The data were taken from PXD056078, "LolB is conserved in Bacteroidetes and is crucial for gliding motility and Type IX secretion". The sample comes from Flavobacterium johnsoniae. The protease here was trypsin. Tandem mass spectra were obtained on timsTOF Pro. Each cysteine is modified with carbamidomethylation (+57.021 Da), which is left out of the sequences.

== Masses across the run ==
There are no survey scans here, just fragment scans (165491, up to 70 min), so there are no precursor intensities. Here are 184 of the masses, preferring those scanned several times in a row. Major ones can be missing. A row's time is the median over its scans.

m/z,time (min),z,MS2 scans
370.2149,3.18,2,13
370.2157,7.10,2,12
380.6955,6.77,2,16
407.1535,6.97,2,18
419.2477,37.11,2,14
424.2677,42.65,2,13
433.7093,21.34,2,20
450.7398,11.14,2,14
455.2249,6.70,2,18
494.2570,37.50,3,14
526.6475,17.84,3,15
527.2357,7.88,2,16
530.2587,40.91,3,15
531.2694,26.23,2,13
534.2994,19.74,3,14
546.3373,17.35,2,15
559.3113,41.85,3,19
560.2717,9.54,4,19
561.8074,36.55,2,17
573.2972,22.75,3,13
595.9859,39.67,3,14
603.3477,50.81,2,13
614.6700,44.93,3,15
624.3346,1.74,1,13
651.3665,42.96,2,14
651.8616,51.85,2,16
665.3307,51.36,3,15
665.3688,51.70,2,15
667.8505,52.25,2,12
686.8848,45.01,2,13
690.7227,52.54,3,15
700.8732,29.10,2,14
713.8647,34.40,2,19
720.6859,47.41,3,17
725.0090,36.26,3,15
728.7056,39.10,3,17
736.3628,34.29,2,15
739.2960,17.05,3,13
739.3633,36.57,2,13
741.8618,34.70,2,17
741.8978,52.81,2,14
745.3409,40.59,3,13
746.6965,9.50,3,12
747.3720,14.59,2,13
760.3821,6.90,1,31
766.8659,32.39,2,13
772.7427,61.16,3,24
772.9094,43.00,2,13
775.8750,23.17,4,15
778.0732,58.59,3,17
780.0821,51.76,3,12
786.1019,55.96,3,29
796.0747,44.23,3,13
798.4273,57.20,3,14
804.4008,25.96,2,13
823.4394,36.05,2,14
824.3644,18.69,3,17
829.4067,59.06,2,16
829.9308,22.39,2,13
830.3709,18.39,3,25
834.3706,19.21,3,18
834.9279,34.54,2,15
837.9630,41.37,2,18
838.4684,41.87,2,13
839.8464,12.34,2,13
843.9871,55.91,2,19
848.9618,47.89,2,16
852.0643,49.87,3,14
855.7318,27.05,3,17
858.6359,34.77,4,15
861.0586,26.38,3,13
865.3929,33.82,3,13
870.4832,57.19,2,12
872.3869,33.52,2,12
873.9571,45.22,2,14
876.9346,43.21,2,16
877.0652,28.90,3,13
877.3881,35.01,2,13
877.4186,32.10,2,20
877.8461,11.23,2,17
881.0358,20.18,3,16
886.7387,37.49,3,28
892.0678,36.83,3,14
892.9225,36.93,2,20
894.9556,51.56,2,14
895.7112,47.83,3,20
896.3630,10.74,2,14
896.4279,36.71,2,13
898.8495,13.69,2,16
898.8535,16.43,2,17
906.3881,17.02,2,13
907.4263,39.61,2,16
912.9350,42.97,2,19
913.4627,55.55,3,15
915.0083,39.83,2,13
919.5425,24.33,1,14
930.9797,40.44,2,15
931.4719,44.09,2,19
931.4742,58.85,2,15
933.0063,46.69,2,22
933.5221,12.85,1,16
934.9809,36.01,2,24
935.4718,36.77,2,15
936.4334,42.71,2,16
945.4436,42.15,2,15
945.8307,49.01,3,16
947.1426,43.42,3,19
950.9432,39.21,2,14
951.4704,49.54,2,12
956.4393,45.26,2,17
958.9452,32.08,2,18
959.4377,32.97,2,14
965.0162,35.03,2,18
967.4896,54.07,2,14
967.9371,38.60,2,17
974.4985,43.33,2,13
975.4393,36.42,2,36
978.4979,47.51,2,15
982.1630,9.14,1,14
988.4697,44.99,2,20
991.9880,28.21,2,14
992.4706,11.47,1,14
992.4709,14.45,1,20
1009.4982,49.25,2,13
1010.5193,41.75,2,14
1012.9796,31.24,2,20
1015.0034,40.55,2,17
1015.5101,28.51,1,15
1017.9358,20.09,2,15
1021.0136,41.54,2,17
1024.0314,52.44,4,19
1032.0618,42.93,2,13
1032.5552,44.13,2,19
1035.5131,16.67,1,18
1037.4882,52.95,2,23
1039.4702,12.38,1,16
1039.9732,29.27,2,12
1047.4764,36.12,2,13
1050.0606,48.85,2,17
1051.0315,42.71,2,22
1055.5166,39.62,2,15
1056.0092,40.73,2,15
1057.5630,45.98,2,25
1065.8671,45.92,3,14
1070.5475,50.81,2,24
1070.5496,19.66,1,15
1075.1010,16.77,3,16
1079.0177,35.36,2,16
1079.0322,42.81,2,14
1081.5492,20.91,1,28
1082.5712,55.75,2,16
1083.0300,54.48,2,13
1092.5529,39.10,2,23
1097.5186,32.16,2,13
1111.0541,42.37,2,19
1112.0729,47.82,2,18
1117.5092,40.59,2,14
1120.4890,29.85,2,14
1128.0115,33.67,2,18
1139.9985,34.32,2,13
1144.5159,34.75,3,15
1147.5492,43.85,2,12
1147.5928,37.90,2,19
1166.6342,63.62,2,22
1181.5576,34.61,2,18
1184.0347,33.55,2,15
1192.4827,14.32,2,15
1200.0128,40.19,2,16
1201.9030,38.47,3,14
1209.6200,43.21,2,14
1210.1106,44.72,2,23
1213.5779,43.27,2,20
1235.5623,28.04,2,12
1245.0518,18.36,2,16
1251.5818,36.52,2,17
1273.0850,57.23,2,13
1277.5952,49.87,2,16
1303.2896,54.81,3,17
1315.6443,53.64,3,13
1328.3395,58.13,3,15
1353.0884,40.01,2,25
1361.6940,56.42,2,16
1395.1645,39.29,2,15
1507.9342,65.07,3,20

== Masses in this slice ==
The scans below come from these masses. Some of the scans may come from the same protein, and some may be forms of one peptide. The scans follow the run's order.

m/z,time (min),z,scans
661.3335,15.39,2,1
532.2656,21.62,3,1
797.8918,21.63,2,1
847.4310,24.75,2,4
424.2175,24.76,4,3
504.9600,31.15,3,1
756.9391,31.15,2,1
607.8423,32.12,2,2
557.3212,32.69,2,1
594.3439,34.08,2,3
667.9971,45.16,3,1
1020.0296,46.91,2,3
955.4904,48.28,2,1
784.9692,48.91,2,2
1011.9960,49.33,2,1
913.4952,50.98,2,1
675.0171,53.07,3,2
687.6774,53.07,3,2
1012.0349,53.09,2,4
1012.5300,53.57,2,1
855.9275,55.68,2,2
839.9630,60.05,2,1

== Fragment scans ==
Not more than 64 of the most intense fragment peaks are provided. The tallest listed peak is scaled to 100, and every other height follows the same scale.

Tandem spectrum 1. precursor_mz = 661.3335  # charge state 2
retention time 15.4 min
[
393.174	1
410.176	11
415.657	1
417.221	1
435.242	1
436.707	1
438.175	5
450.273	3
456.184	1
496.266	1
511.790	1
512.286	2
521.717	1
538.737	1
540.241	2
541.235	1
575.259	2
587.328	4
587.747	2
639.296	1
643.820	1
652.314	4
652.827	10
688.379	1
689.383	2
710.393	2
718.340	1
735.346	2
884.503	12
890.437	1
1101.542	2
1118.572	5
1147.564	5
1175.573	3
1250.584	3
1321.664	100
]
Matched peaks: {"y4": 450.27, "y5 +H": 587.33, "y6 +T": 688.38, "y8 +PV": 884.50, "b4": 438.18, "b7 +PVT": 735.35, "b8²⁺ +H": 436.71, "b11 +FGV": 1175.57, "y10-NH3": 1118.57, "a11": 1147.56, "precursor-NH3²⁺": 652.83, "precursor": 1321.66}
What it could be: {"ADNHPVTHFGVK": "80%"}

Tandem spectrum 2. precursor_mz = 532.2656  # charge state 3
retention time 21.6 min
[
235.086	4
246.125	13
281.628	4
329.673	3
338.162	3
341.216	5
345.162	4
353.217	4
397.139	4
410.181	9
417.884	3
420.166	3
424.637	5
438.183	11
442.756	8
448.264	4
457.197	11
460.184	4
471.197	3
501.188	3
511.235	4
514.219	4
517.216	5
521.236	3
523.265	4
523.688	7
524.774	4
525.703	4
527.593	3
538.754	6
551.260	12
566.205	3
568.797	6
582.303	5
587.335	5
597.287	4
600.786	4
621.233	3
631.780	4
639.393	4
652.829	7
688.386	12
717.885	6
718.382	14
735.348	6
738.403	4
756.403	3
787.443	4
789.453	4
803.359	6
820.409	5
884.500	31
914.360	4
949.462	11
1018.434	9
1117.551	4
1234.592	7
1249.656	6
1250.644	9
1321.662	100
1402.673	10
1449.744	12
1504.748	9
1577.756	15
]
Matched peaks: {"y5": 587.34, "y6 +T": 688.39, "y7 +V": 787.44, "y8 +P": 884.50, "y8²⁺": 442.76, "y11 +DNH": 1250.64, "y12 +A": 1321.66, "y13²⁺ +L": 717.89, "b3 +CLA": 345.16, "b4 +D": 460.18, "y12-NH3²⁺": 652.83, "a2": 246.13}
What it could be: {"CLADNHPVTHFGVK": "99%"}

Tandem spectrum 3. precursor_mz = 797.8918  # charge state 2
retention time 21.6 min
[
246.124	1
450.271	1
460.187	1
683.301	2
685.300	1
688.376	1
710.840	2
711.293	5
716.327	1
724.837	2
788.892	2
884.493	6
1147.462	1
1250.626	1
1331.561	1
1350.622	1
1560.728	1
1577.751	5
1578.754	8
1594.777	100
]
The same neutral mass as scan 2, at another charge and at about the same time. Shared peaks include scan 2's b4, y6, y8 and y11.
Matched peaks: {"y4": 450.27, "y6 +TH": 688.38, "y8 +PV": 884.49, "y11 +DNH": 1250.63, "b4": 460.19, "b6 +NH": 711.29, "b13²⁺": 724.84, "b13-NH3²⁺": 716.33, "a2": 246.12, "precursor-H2O²⁺": 788.89, "precursor": 1594.78}
What it could be: {"CLADNHPVTHFGVK": "90%"}

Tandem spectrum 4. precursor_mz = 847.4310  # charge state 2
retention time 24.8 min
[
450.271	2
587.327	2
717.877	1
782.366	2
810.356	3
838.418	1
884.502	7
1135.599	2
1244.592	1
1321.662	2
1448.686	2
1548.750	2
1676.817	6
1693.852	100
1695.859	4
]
Relative to scan 2, the neutral mass is about 99.07 Da heavier. The peaks in common include scan 2's y5, y8, y12 and y13²⁺.
Matched peaks: {"y4": 450.27, "y5 +H": 587.33, "y8 +PVT": 884.50, "y10 +NH": 1135.60, "y12 +AD": 1321.66, "y13²⁺ +L": 717.88, "b7": 810.36, "b11": 1244.59, "b13 +FG": 1448.69, "a7": 782.37, "precursor-H2O²⁺": 838.42, "precursor": 1693.85}
What it could be: {"VCLADNHPVTHFGVK": "99%"}

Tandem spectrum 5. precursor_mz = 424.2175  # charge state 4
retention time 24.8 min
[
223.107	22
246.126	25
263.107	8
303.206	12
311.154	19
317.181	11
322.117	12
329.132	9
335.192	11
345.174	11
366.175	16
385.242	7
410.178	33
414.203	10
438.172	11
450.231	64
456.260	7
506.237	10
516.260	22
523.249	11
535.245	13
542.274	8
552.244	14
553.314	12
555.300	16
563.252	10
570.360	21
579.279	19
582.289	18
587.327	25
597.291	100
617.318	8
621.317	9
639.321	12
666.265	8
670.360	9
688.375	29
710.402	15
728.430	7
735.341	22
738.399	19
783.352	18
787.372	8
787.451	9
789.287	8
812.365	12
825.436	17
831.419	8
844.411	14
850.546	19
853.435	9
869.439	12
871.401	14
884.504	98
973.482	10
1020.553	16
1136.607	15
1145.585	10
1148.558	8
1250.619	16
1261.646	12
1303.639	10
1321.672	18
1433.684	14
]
Same neutral mass as scan 4, at another charge and at about the same time. The peaks in common include that scan's y5, y8 and y12.
Matched peaks: {"y3 +GVK": 303.21, "y5 +HF": 587.33, "y6 +T": 688.38, "y7 +V": 787.45, "y8 +P": 884.50, "y11 +DNH": 1250.62, "y12 +A": 1321.67, "y6-H2O": 670.36, "y11-NH3²⁺": 617.32, "y12-H2O": 1303.64, "int(LADN)": 414.20, "int(ADNH)": 438.17}
What it could be: {"VCLADNHPVTHFGVK": "99%"}

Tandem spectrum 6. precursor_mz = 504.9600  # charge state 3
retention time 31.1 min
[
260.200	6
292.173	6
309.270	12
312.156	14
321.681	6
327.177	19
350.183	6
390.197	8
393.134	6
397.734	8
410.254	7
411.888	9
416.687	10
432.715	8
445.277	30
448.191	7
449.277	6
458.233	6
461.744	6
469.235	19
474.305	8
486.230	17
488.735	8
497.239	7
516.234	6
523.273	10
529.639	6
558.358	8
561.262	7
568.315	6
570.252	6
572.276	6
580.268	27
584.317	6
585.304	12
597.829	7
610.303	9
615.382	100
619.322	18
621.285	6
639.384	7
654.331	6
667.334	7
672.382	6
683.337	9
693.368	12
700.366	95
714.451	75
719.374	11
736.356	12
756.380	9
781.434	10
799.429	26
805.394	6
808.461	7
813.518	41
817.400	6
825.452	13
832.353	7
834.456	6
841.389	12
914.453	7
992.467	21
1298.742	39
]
Matched peaks: {"y2 +IK": 260.20, "y4 +AN": 445.28, "y5 +L": 558.36, "y6 +G": 615.38, "y7 +V": 714.45, "y8 +V": 813.52, "y13": 1298.74, "b7": 700.37, "b8 +V": 799.43, "b7-NH3": 683.34}
What it could be: {"TIGKNDAVVGLANIK": "99%"}

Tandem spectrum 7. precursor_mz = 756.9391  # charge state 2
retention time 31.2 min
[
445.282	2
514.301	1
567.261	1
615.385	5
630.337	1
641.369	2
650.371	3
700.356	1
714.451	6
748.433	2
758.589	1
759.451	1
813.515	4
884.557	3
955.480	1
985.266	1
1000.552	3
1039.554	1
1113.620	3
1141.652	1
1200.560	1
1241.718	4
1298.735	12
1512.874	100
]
Same neutral mass as scan 6, in a different charge state and at about the same time. Recurring here: that scan's b7, y4, y6, y7, y8 and y13.
Matched peaks: {"y4": 445.28, "y6 +GL": 615.39, "y7 +V": 714.45, "y8 +V": 813.52, "y9 +A": 884.56, "y11 +ND": 1113.62, "y12 +K": 1241.72, "y13 +G": 1298.74, "b5": 514.30, "b7 +DA": 700.36, "y13-NH3²⁺": 641.37, "precursor-NH3²⁺": 748.43, "precursor": 1512.87}
What it could be: {"TIGKNDAVVGLANIK": "99%"}

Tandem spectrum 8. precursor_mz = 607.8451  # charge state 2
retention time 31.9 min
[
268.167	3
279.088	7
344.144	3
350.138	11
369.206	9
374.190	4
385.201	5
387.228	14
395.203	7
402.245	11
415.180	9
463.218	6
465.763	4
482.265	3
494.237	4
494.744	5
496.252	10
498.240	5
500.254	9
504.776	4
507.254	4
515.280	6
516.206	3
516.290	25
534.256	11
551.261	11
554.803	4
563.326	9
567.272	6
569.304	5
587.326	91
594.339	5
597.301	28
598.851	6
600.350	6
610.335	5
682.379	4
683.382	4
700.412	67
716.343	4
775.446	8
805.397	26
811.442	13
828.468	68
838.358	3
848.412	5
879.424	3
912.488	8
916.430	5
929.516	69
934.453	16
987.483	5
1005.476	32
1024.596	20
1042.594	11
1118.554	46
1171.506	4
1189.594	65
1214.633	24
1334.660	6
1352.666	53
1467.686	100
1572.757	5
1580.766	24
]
Matched peaks: {"y4": 402.25, "y5 +N": 516.29, "y6 +A": 587.33, "y7 +L": 700.41, "y8 +Q": 828.47, "y9 +T": 929.52, "y10 +L": 1042.59, "b4": 387.23, "b5 +Q": 515.28, "y7-NH3": 683.38, "y8-NH3": 811.44, "y9-NH3": 912.49, "y10-H2O": 1024.60, "y11-H2O²⁺": 563.33, "b3-H2O": 268.17, "b7-NH3": 682.38, "precursor-H2O²⁺": 598.85}
What it could be: {"ATLTQLANGGIR": "99%"}

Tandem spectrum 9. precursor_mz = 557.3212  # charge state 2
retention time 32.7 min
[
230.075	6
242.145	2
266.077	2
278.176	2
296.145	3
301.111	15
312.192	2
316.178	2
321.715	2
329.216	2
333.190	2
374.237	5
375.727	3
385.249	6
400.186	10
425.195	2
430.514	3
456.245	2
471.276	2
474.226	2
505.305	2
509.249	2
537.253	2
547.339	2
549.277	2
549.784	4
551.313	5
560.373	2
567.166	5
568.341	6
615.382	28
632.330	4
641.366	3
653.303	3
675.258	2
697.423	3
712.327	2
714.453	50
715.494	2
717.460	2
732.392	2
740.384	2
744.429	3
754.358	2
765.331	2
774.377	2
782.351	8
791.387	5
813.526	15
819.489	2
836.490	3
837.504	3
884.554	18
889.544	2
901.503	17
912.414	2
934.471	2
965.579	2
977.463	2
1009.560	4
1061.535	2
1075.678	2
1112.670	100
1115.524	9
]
Relative to scan 6, the neutral mass is about 399.23 Da lighter. The peaks in common include scan 6's y6, y7 and y8.
Matched peaks: {"y3 +NIK": 374.24, "y6 +GLA": 615.38, "y7 +V": 714.45, "y8 +V": 813.53, "y9 +A": 884.55, "b2 +ND": 230.08, "b3 +A": 301.11, "b4 +V": 400.19, "b8": 740.38, "y7-NH3": 697.42}
What it could be: {"NDAVVGLANIK": "99%"}

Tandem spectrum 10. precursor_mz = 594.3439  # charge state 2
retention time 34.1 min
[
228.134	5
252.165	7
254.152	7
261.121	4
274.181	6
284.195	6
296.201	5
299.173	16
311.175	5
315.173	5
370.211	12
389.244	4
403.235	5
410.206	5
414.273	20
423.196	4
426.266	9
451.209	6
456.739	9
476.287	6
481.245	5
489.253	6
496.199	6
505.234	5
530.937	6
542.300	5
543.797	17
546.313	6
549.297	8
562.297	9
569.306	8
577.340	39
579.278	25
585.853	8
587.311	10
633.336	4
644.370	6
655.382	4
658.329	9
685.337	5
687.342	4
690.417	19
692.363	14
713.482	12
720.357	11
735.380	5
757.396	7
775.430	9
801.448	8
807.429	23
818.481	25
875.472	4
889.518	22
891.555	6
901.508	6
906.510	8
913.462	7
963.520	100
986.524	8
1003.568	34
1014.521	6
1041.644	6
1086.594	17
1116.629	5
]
Matched peaks: {"y4": 414.27, "y5 +Y": 577.34, "y6 +L": 690.42, "y7 +Q": 818.48, "y8 +A": 889.52, "y9 +N": 1003.57, "b3 +ALN": 299.17, "b4 +A": 370.21, "y7-NH3": 801.45, "y9-NH3": 986.52, "b5-NH3": 481.25, "b7-NH3": 757.40}
What it could be: {"ALNAQLYGPLK": "99%"}

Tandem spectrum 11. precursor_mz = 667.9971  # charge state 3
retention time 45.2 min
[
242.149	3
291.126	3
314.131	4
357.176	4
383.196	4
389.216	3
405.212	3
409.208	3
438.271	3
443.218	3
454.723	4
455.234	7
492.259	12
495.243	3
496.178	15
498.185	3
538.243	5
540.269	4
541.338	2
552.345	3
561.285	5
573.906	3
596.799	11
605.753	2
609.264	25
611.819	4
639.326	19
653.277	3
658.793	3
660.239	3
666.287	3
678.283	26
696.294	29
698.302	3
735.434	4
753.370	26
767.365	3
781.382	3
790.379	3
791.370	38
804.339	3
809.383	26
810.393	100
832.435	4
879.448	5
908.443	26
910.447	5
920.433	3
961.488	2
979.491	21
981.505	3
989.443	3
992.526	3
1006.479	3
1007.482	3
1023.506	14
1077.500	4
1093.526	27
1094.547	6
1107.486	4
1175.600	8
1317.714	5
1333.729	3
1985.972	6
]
Matched peaks: {"y4": 492.26, "y5 +F": 639.33, "y6 +N": 753.37, "y7 +G": 810.39, "y8²⁺ +V": 455.23, "y9 +N": 1023.51, "y10 +A": 1094.55, "b4": 496.18, "b5 +I": 609.26, "b6 +S": 696.29, "b7 +I": 809.38, "b8 +V": 908.44, "b8²⁺": 454.72, "b9 +A": 979.49, "b10 +N": 1093.53, "b11²⁺ +V": 596.80, "y9-NH3": 1006.48, "y10-NH3": 1077.50, "y11-H2O": 1175.60, "b6-H2O": 678.28, "b7-H2O": 791.37, "b9-H2O": 961.49, "b15-H2O²⁺": 790.38, "a7": 781.38, "int(QI)": 242.15, "int(DQI)": 357.18, "y9-NH3 M+1": 1007.48}
What it could be: {"DHDQISIVANVGNFSMVR": "99%"}

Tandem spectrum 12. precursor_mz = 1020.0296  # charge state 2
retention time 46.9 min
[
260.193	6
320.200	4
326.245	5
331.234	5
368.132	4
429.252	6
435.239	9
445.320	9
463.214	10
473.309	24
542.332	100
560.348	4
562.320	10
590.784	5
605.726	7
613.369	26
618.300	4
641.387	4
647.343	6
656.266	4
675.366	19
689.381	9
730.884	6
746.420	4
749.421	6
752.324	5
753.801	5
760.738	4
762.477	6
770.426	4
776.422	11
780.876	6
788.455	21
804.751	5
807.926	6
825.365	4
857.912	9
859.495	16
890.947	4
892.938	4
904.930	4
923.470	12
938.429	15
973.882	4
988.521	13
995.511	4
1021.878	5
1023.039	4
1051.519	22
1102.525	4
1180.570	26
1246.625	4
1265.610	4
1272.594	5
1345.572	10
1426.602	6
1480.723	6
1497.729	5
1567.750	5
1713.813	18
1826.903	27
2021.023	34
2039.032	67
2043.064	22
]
Matched peaks: {"y2 +IK": 260.19, "y3 +A": 331.23, "y5 +PN": 542.33, "y6 +A": 613.37, "y7 +Y": 776.42, "y8 +M(ox)": 923.47, "y9 +Q": 1051.52, "y10 +E": 1180.57, "y10²⁺": 590.78, "y15": 1713.81, "y16 +I": 1826.90, "b3 +IVI": 326.25, "b4 +F": 473.31, "b5 +S": 560.35, "b6 +D": 675.37, "b7 +L": 788.46, "b8 +A": 859.50, "b9 +E": 988.52, "b13": 1497.73, "y16-H2O²⁺": 904.93, "b11-NH3": 1246.63, "b13-NH3": 1480.72, "a4": 445.32}
What it could be: {"IVIFSDLAEQM(ox)YAPNAIK": "99%"}

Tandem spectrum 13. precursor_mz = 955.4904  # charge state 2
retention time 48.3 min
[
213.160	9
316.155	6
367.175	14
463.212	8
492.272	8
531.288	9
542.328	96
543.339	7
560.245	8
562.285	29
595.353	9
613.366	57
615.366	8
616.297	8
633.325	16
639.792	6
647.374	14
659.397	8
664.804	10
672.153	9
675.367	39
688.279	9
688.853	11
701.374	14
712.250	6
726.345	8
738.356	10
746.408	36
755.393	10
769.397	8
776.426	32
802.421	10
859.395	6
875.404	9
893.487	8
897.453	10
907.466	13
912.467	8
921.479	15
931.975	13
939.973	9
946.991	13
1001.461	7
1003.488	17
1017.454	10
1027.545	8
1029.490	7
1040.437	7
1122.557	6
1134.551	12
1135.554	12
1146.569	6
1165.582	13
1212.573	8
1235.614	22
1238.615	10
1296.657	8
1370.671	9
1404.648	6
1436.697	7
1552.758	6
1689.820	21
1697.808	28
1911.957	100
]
Compared with scan 12, this peptide measures about 129.08 Da lighter. Recurring here: scan 12's y5, y6 and y7. Shifted by that mass: scan 12's y16 to 1697.81 (y15 here).
Matched peaks: {"y5": 542.33, "y6 +A": 613.37, "y7 +Y": 776.43, "y8 +M": 907.47, "y11 +AEQ": 1235.61, "y15": 1697.81, "b2 +VI": 213.16, "b5 +FSD": 562.29, "b6 +L": 675.37, "b7 +A": 746.41, "b10 +EQM": 1134.55, "y10-H2O": 1146.57, "y16-NH3²⁺": 897.45, "a6": 647.37, "b10 M+1": 1135.55}
What it could be: {"VIFSDLAEQMYAPNAIK": "99%"}

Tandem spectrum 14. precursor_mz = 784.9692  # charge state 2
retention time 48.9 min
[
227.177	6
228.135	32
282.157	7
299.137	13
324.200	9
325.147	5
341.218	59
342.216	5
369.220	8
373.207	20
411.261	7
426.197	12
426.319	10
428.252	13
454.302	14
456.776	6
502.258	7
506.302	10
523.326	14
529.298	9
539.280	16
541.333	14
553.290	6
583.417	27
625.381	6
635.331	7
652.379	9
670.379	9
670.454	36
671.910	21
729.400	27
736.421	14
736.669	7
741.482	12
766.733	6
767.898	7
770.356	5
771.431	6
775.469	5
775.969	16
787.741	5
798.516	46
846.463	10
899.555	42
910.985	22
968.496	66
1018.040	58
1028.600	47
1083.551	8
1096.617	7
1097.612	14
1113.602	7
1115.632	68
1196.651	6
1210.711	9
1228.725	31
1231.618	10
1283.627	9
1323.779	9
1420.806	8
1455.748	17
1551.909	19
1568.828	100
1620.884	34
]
Matched peaks: {"y5": 583.42, "y6 +S": 670.45, "y7 +A": 741.48, "y8 +G": 798.52, "y9 +T": 899.56, "y10 +E": 1028.60, "y11 +S": 1115.63, "y12 +L": 1228.73, "b2 +IN": 228.14, "b3 +L": 341.22, "b4 +L": 454.30, "b5 +S": 541.33, "b6 +E": 670.38, "b7 +T": 771.43, "b11": 1083.55, "b12 +L": 1196.65, "y11-H2O": 1097.61, "y12-H2O": 1210.71, "y13-H2O": 1323.78, "b5-H2O": 523.33, "b6-H2O": 652.38, "b10-H2O": 968.50, "precursor-H2O²⁺": 775.97, "int(LL)": 227.18, "int(SPLL)": 411.26, "int(NLLS)": 428.25}
What it could be: {"INLLSETGASPLLIK": "99%"}

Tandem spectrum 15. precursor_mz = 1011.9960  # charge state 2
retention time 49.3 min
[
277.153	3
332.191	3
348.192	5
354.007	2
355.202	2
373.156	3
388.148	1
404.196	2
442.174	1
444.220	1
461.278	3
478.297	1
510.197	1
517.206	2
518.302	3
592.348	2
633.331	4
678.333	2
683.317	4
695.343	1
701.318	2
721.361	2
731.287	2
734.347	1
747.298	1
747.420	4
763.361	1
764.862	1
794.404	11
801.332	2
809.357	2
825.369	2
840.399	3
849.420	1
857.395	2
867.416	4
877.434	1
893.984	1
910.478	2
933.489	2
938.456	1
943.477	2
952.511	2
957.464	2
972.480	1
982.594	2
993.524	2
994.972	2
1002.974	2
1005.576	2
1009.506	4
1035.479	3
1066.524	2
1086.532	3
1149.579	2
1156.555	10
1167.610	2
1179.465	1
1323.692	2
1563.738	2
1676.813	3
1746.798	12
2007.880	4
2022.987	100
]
Matched peaks: {"y4": 478.30, "y5 +N": 592.35, "y7 +SD": 794.40, "y8 +Y": 957.46, "y11 +AAG": 1156.56, "b2 +YI": 277.15, "b3 +A": 348.19, "b4 +L": 461.28, "b5 +G": 518.30, "b6 +D": 633.33, "b8 +SF": 867.42, "b9 +A": 938.46, "b10 +A": 1009.51, "b11 +G": 1066.52, "b8-H2O": 849.42, "precursor-H2O²⁺": 1002.97, "precursor": 2022.99, "int(SDNA)": 388.15}
What it could be: {"YIALGDSFAAGYSDNALFK": "99%"}

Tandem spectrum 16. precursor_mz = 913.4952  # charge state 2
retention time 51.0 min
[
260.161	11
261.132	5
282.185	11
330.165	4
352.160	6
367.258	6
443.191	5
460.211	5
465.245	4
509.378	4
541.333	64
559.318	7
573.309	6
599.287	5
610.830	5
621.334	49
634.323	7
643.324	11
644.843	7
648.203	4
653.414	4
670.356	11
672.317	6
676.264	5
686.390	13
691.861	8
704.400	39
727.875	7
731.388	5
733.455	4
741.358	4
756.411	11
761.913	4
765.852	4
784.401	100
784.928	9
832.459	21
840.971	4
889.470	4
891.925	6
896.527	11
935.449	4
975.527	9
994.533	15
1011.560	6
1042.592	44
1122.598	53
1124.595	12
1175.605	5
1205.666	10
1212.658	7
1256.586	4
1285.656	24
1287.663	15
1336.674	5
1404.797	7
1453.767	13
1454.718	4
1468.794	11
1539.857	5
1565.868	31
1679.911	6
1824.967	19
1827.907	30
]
Matched peaks: {"y2 +IQ": 260.16, "y5 +PAI": 541.33, "y6 +Y": 704.40, "y7 +Q": 832.46, "y9 +PI": 1042.59, "y10 +Y": 1205.67, "b3 +HVD": 352.16, "b4 +L": 465.25, "b6 +GV": 621.33, "b7 +Y": 784.40, "b9 +PI": 994.53, "b10 +Q": 1122.60, "b11 +Y": 1285.66, "b11²⁺": 643.32, "b12²⁺ +P": 691.86, "b13 +A": 1453.77, "b15 +II": 1679.91, "b11-H2O²⁺": 634.32, "int(PIQYPA)": 670.36}
What it could be: {"HVDLGVYPIQYPAIIQ": "99%"}

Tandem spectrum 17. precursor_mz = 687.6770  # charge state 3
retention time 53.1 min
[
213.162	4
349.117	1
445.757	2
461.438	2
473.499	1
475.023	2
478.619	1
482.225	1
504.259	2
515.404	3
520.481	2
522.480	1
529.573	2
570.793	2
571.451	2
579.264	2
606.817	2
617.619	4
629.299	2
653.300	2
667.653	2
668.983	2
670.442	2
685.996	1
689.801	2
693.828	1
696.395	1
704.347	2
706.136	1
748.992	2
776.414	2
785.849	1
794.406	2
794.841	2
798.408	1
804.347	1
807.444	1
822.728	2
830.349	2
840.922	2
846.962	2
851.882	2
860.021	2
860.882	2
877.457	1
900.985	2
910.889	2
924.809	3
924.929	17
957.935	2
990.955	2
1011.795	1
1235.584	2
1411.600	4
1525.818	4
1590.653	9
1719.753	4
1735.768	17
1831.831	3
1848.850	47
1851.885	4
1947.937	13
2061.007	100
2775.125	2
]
Matched peaks: nothing assigned
What it could be: none found

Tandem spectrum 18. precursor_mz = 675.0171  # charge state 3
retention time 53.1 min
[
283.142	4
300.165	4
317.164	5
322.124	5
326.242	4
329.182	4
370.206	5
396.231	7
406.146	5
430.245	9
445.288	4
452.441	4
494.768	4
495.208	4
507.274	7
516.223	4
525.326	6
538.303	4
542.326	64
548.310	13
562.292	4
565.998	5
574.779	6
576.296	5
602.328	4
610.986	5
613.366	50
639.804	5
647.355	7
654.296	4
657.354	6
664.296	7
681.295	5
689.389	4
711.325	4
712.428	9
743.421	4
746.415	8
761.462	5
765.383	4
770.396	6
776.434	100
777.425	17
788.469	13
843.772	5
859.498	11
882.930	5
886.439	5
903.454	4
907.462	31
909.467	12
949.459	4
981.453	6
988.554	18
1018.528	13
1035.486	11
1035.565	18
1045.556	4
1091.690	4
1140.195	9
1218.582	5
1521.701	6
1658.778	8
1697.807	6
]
Compared with scan 12, this peptide measures about 16.02 Da lighter. Recurring here: scan 12's b3, b7, b8, y5, y6 and y7. Moved by the same mass: scan 12's y8 to 907.46, y15 to 1697.81.
Matched peaks: {"y5": 542.33, "y6 +A": 613.37, "y7 +Y": 776.43, "y8 +M": 907.46, "y15": 1697.81, "b3 +IVI": 326.24, "b7": 788.47, "b8 +A": 859.50, "b9 +E": 988.55, "y11-NH3": 1218.58, "b6-H2O": 657.35, "int(APN)": 283.14}
What it could be: {"IVIFSDLAEQMYAPNAIK": "90%"}

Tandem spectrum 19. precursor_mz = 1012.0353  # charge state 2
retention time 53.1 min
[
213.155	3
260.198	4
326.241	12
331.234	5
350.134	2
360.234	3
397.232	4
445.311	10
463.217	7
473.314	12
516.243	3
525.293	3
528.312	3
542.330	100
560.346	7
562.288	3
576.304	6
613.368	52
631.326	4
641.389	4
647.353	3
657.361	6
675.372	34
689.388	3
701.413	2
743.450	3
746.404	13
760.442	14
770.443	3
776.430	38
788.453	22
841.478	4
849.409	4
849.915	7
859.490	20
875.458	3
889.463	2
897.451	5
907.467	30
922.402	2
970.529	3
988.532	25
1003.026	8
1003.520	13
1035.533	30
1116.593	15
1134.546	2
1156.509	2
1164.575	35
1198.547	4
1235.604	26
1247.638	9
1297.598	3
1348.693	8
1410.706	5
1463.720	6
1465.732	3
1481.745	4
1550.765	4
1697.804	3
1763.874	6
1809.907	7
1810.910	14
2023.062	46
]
The same neutral mass as scan 18, in a different charge state and at about the same time. Shared peaks include scan 18's b7, b8, b9, y5, y6, y7, y8 and y15.
Matched peaks: {"y2 +IK": 260.20, "y3 +A": 331.23, "y5 +PN": 542.33, "y6 +A": 613.37, "y7 +Y": 776.43, "y8 +M": 907.47, "y9 +Q": 1035.53, "y10 +E": 1164.58, "y11 +A": 1235.60, "y12 +L": 1348.69, "y13 +D": 1463.72, "y14 +S": 1550.77, "y15 +F": 1697.80, "y15²⁺": 849.41, "y16 +I": 1810.91, "b3 +IVI": 326.24, "b4 +F": 473.31, "b5 +S": 560.35, "b6 +D": 675.37, "b7 +L": 788.45, "b8 +A": 859.49, "b9 +E": 988.53, "b10 +Q": 1116.59, "b11 +M": 1247.64, "b12 +Y": 1410.71, "b13 +A": 1481.75, "b16 +PNA": 1763.87, "y5-NH3": 525.29, "y16-NH3²⁺": 897.45, "b6-H2O": 657.36, "b7-H2O": 770.44, "b8-H2O": 841.48, "b9-H2O": 970.53, "precursor-H2O²⁺": 1003.03, "precursor-NH3²⁺": 1003.52, "precursor": 2023.06, "int(FSD)": 350.13, "int(IFSD)": 463.22, "y15²⁺ M+1": 849.92}
What it could be: {"IVIFSDLAEQMYAPNAIK": "99%"}

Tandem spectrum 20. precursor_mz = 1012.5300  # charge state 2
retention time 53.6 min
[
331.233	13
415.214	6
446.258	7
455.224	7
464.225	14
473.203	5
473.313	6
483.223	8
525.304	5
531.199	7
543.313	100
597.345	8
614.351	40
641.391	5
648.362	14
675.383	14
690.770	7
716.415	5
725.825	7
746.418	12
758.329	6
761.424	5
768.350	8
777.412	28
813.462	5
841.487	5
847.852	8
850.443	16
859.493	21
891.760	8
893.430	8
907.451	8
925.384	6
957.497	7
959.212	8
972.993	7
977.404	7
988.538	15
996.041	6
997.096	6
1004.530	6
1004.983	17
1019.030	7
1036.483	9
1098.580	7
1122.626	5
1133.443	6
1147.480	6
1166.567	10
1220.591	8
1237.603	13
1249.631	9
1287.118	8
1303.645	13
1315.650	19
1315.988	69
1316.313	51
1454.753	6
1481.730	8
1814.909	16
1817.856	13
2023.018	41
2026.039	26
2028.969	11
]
Against scan 19, the neutral mass is about 0.99 Da heavier. Shared peaks include that scan's b4, b8, b9, b13 and y3. Shifted by that mass: that scan's y5 to 543.31, y6 to 614.35, y7 to 777.41.
Matched peaks: {"y3 +AIK": 331.23, "y4 +N(deam)": 446.26, "y5 +P": 543.31, "y6 +A": 614.35, "y7 +Y": 777.41, "b4": 473.31, "b8": 859.49, "b9 +E": 988.54, "b13": 1481.73, "b8-H2O": 841.49, "b10-H2O": 1098.58}
What it could be: {"IVIFSDLAEQMYAPN(deam)AIK": "85%"}

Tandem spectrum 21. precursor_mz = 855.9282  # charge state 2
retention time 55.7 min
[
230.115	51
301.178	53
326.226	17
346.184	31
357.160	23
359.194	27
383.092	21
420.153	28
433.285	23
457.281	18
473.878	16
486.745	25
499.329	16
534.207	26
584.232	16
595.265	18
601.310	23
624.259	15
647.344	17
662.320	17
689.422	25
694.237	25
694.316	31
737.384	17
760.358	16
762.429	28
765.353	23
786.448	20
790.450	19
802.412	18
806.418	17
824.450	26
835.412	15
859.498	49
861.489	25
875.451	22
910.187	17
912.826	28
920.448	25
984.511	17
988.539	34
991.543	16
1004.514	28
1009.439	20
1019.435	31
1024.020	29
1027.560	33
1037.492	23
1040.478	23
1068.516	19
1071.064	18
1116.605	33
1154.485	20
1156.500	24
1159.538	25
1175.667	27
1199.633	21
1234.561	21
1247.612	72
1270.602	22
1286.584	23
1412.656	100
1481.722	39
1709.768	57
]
Matched peaks: nothing assigned
What it could be: none found

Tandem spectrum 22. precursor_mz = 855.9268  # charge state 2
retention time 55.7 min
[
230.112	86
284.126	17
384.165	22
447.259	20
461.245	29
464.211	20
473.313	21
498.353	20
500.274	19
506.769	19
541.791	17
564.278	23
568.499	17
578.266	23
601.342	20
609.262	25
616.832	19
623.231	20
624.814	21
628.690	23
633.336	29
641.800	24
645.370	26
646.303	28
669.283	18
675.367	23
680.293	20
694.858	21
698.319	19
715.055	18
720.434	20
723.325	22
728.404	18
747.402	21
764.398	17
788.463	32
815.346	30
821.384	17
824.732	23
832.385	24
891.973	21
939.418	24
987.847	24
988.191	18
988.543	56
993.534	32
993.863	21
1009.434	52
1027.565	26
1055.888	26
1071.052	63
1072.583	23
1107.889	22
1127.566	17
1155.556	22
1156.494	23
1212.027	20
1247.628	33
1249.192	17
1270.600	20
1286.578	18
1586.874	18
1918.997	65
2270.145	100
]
Relative to scan 19, the neutral mass is about 312.22 Da lighter. The peaks in common include scan 19's b4, b6, b7, b9 and b11. Moved by the same mass: that scan's y5 to 230.11 (y2 here), y7 to 464.21 (y4 here), y9 to 723.33 (y6 here).
Matched peaks: {"y2 +PN": 230.11, "y4 +YA": 464.21, "y6 +QM": 723.33, "b4": 473.31, "b6 +SD": 675.37, "b7 +L": 788.46, "b9 +AE": 988.54, "b11 +QM": 1247.63, "y3-NH3": 284.13}
What it could be: {"IVIFSDLAEQMYAPN": "65%"}

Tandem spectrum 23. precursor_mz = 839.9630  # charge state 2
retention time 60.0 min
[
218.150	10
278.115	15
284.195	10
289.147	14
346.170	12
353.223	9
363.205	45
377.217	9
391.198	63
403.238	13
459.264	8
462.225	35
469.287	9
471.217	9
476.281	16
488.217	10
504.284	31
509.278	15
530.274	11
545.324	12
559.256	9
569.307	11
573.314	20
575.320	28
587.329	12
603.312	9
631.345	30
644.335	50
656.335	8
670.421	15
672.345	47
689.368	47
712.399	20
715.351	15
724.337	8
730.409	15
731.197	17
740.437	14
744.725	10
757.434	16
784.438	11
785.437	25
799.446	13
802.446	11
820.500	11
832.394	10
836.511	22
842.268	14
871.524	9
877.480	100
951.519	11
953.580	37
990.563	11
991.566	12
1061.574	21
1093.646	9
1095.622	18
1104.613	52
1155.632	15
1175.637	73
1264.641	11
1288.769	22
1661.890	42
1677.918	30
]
Matched peaks: {"y2 +AK": 218.15, "y6": 631.35, "y7 +V": 730.41, "y8 +F": 877.48, "y9 +I": 990.56, "y10 +N": 1104.61, "y11 +A": 1175.64, "b3 +GYG": 278.12, "b4 +L": 391.20, "b5 +I": 504.28, "b6 +A": 575.32, "b7 +N": 689.37, "b8 +I": 802.45, "y7-H2O": 712.40, "b7-NH3": 672.35, "b8-H2O": 784.44, "a4": 363.21, "int(GLI)": 284.20, "y9 M+1": 991.57}
What it could be: {"GYGLIANIFVDAINAK": "99%"}

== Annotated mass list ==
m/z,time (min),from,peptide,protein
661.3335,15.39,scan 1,ADNHPVTHFGVK (uncertain),"DNA-binding response regulator (A0A1J7CK67), if the peptide is right"
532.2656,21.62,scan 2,CLADNHPVTHFGVK,DNA-binding response regulator (A0A1J7CK67)
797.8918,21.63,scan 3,CLADNHPVTHFGVK,DNA-binding response regulator (A0A1J7CK67)
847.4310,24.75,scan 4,VCLADNHPVTHFGVK,DNA-binding response regulator (A0A1J7CK67)
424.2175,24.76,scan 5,VCLADNHPVTHFGVK,DNA-binding response regulator (A0A1J7CK67)
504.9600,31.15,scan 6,TIGKNDAVVGLANIK,Hypothetical lipoprotein (A5FLS2)
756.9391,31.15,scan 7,TIGKNDAVVGLANIK,Hypothetical lipoprotein (A5FLS2)
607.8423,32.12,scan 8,ATLTQLANGGIR,Hypothetical lipoprotein (A5FLS2)
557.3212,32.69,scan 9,NDAVVGLANIK,Hypothetical lipoprotein (A5FLS2)
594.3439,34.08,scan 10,ALNAQLYGPLK,Hypothetical lipoprotein (A5FLS2)
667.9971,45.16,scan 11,DHDQISIVANVGNFSMVR,DNA-binding response regulator (A0A1J7CK67)
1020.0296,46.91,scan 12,IVIFSDLAEQM(ox)YAPNAIK,DNA-binding response regulator (A0A1J7CK67)
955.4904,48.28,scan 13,VIFSDLAEQMYAPNAIK,DNA-binding response regulator (A0A1J7CK67)
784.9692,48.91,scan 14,INLLSETGASPLLIK,Hypothetical lipoprotein (A5FLS2)
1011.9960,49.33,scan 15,YIALGDSFAAGYSDNALFK,Hypothetical lipoprotein (A5FLS2)
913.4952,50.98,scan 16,HVDLGVYPIQYPAIIQ,Hypothetical lipoprotein (A5FLS2)
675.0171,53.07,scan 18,IVIFSDLAEQMYAPNAIK,DNA-binding response regulator (A0A1J7CK67)
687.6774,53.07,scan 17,unassigned,-
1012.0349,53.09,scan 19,IVIFSDLAEQMYAPNAIK,DNA-binding response regulator (A0A1J7CK67)
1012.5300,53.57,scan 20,IVIFSDLAEQMYAPN(deam)AIK,DNA-binding response regulator (A0A1J7CK67)
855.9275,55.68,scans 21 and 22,IVIFSDLAEQMYAPN (uncertain),"DNA-binding response regulator (A0A1J7CK67), if the peptide is right"
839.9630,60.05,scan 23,GYGLIANIFVDAINAK,Hypothetical lipoprotein (A5FLS2)

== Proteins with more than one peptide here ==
- Scans 2, 3, 4, 5, 11, 12, 13, 18, 19 and 20: 5 peptides of DNA-binding response regulator (BKM63_09940, A0A1J7CK67). These scans cover residues 4-18, 23-40 and 78-95 of its 209 residues. Scans 1 and 22 may belong here too.
- Scans 6, 7, 8, 9, 10, 14, 15, 16 and 23: 8 peptides of Hypothetical lipoprotein (Fjoh_0820, A5FLS2). These scans cover residues 43-61, 278-303, 315-329, 449-460, 487-502 and 509-524 of its 524 residues.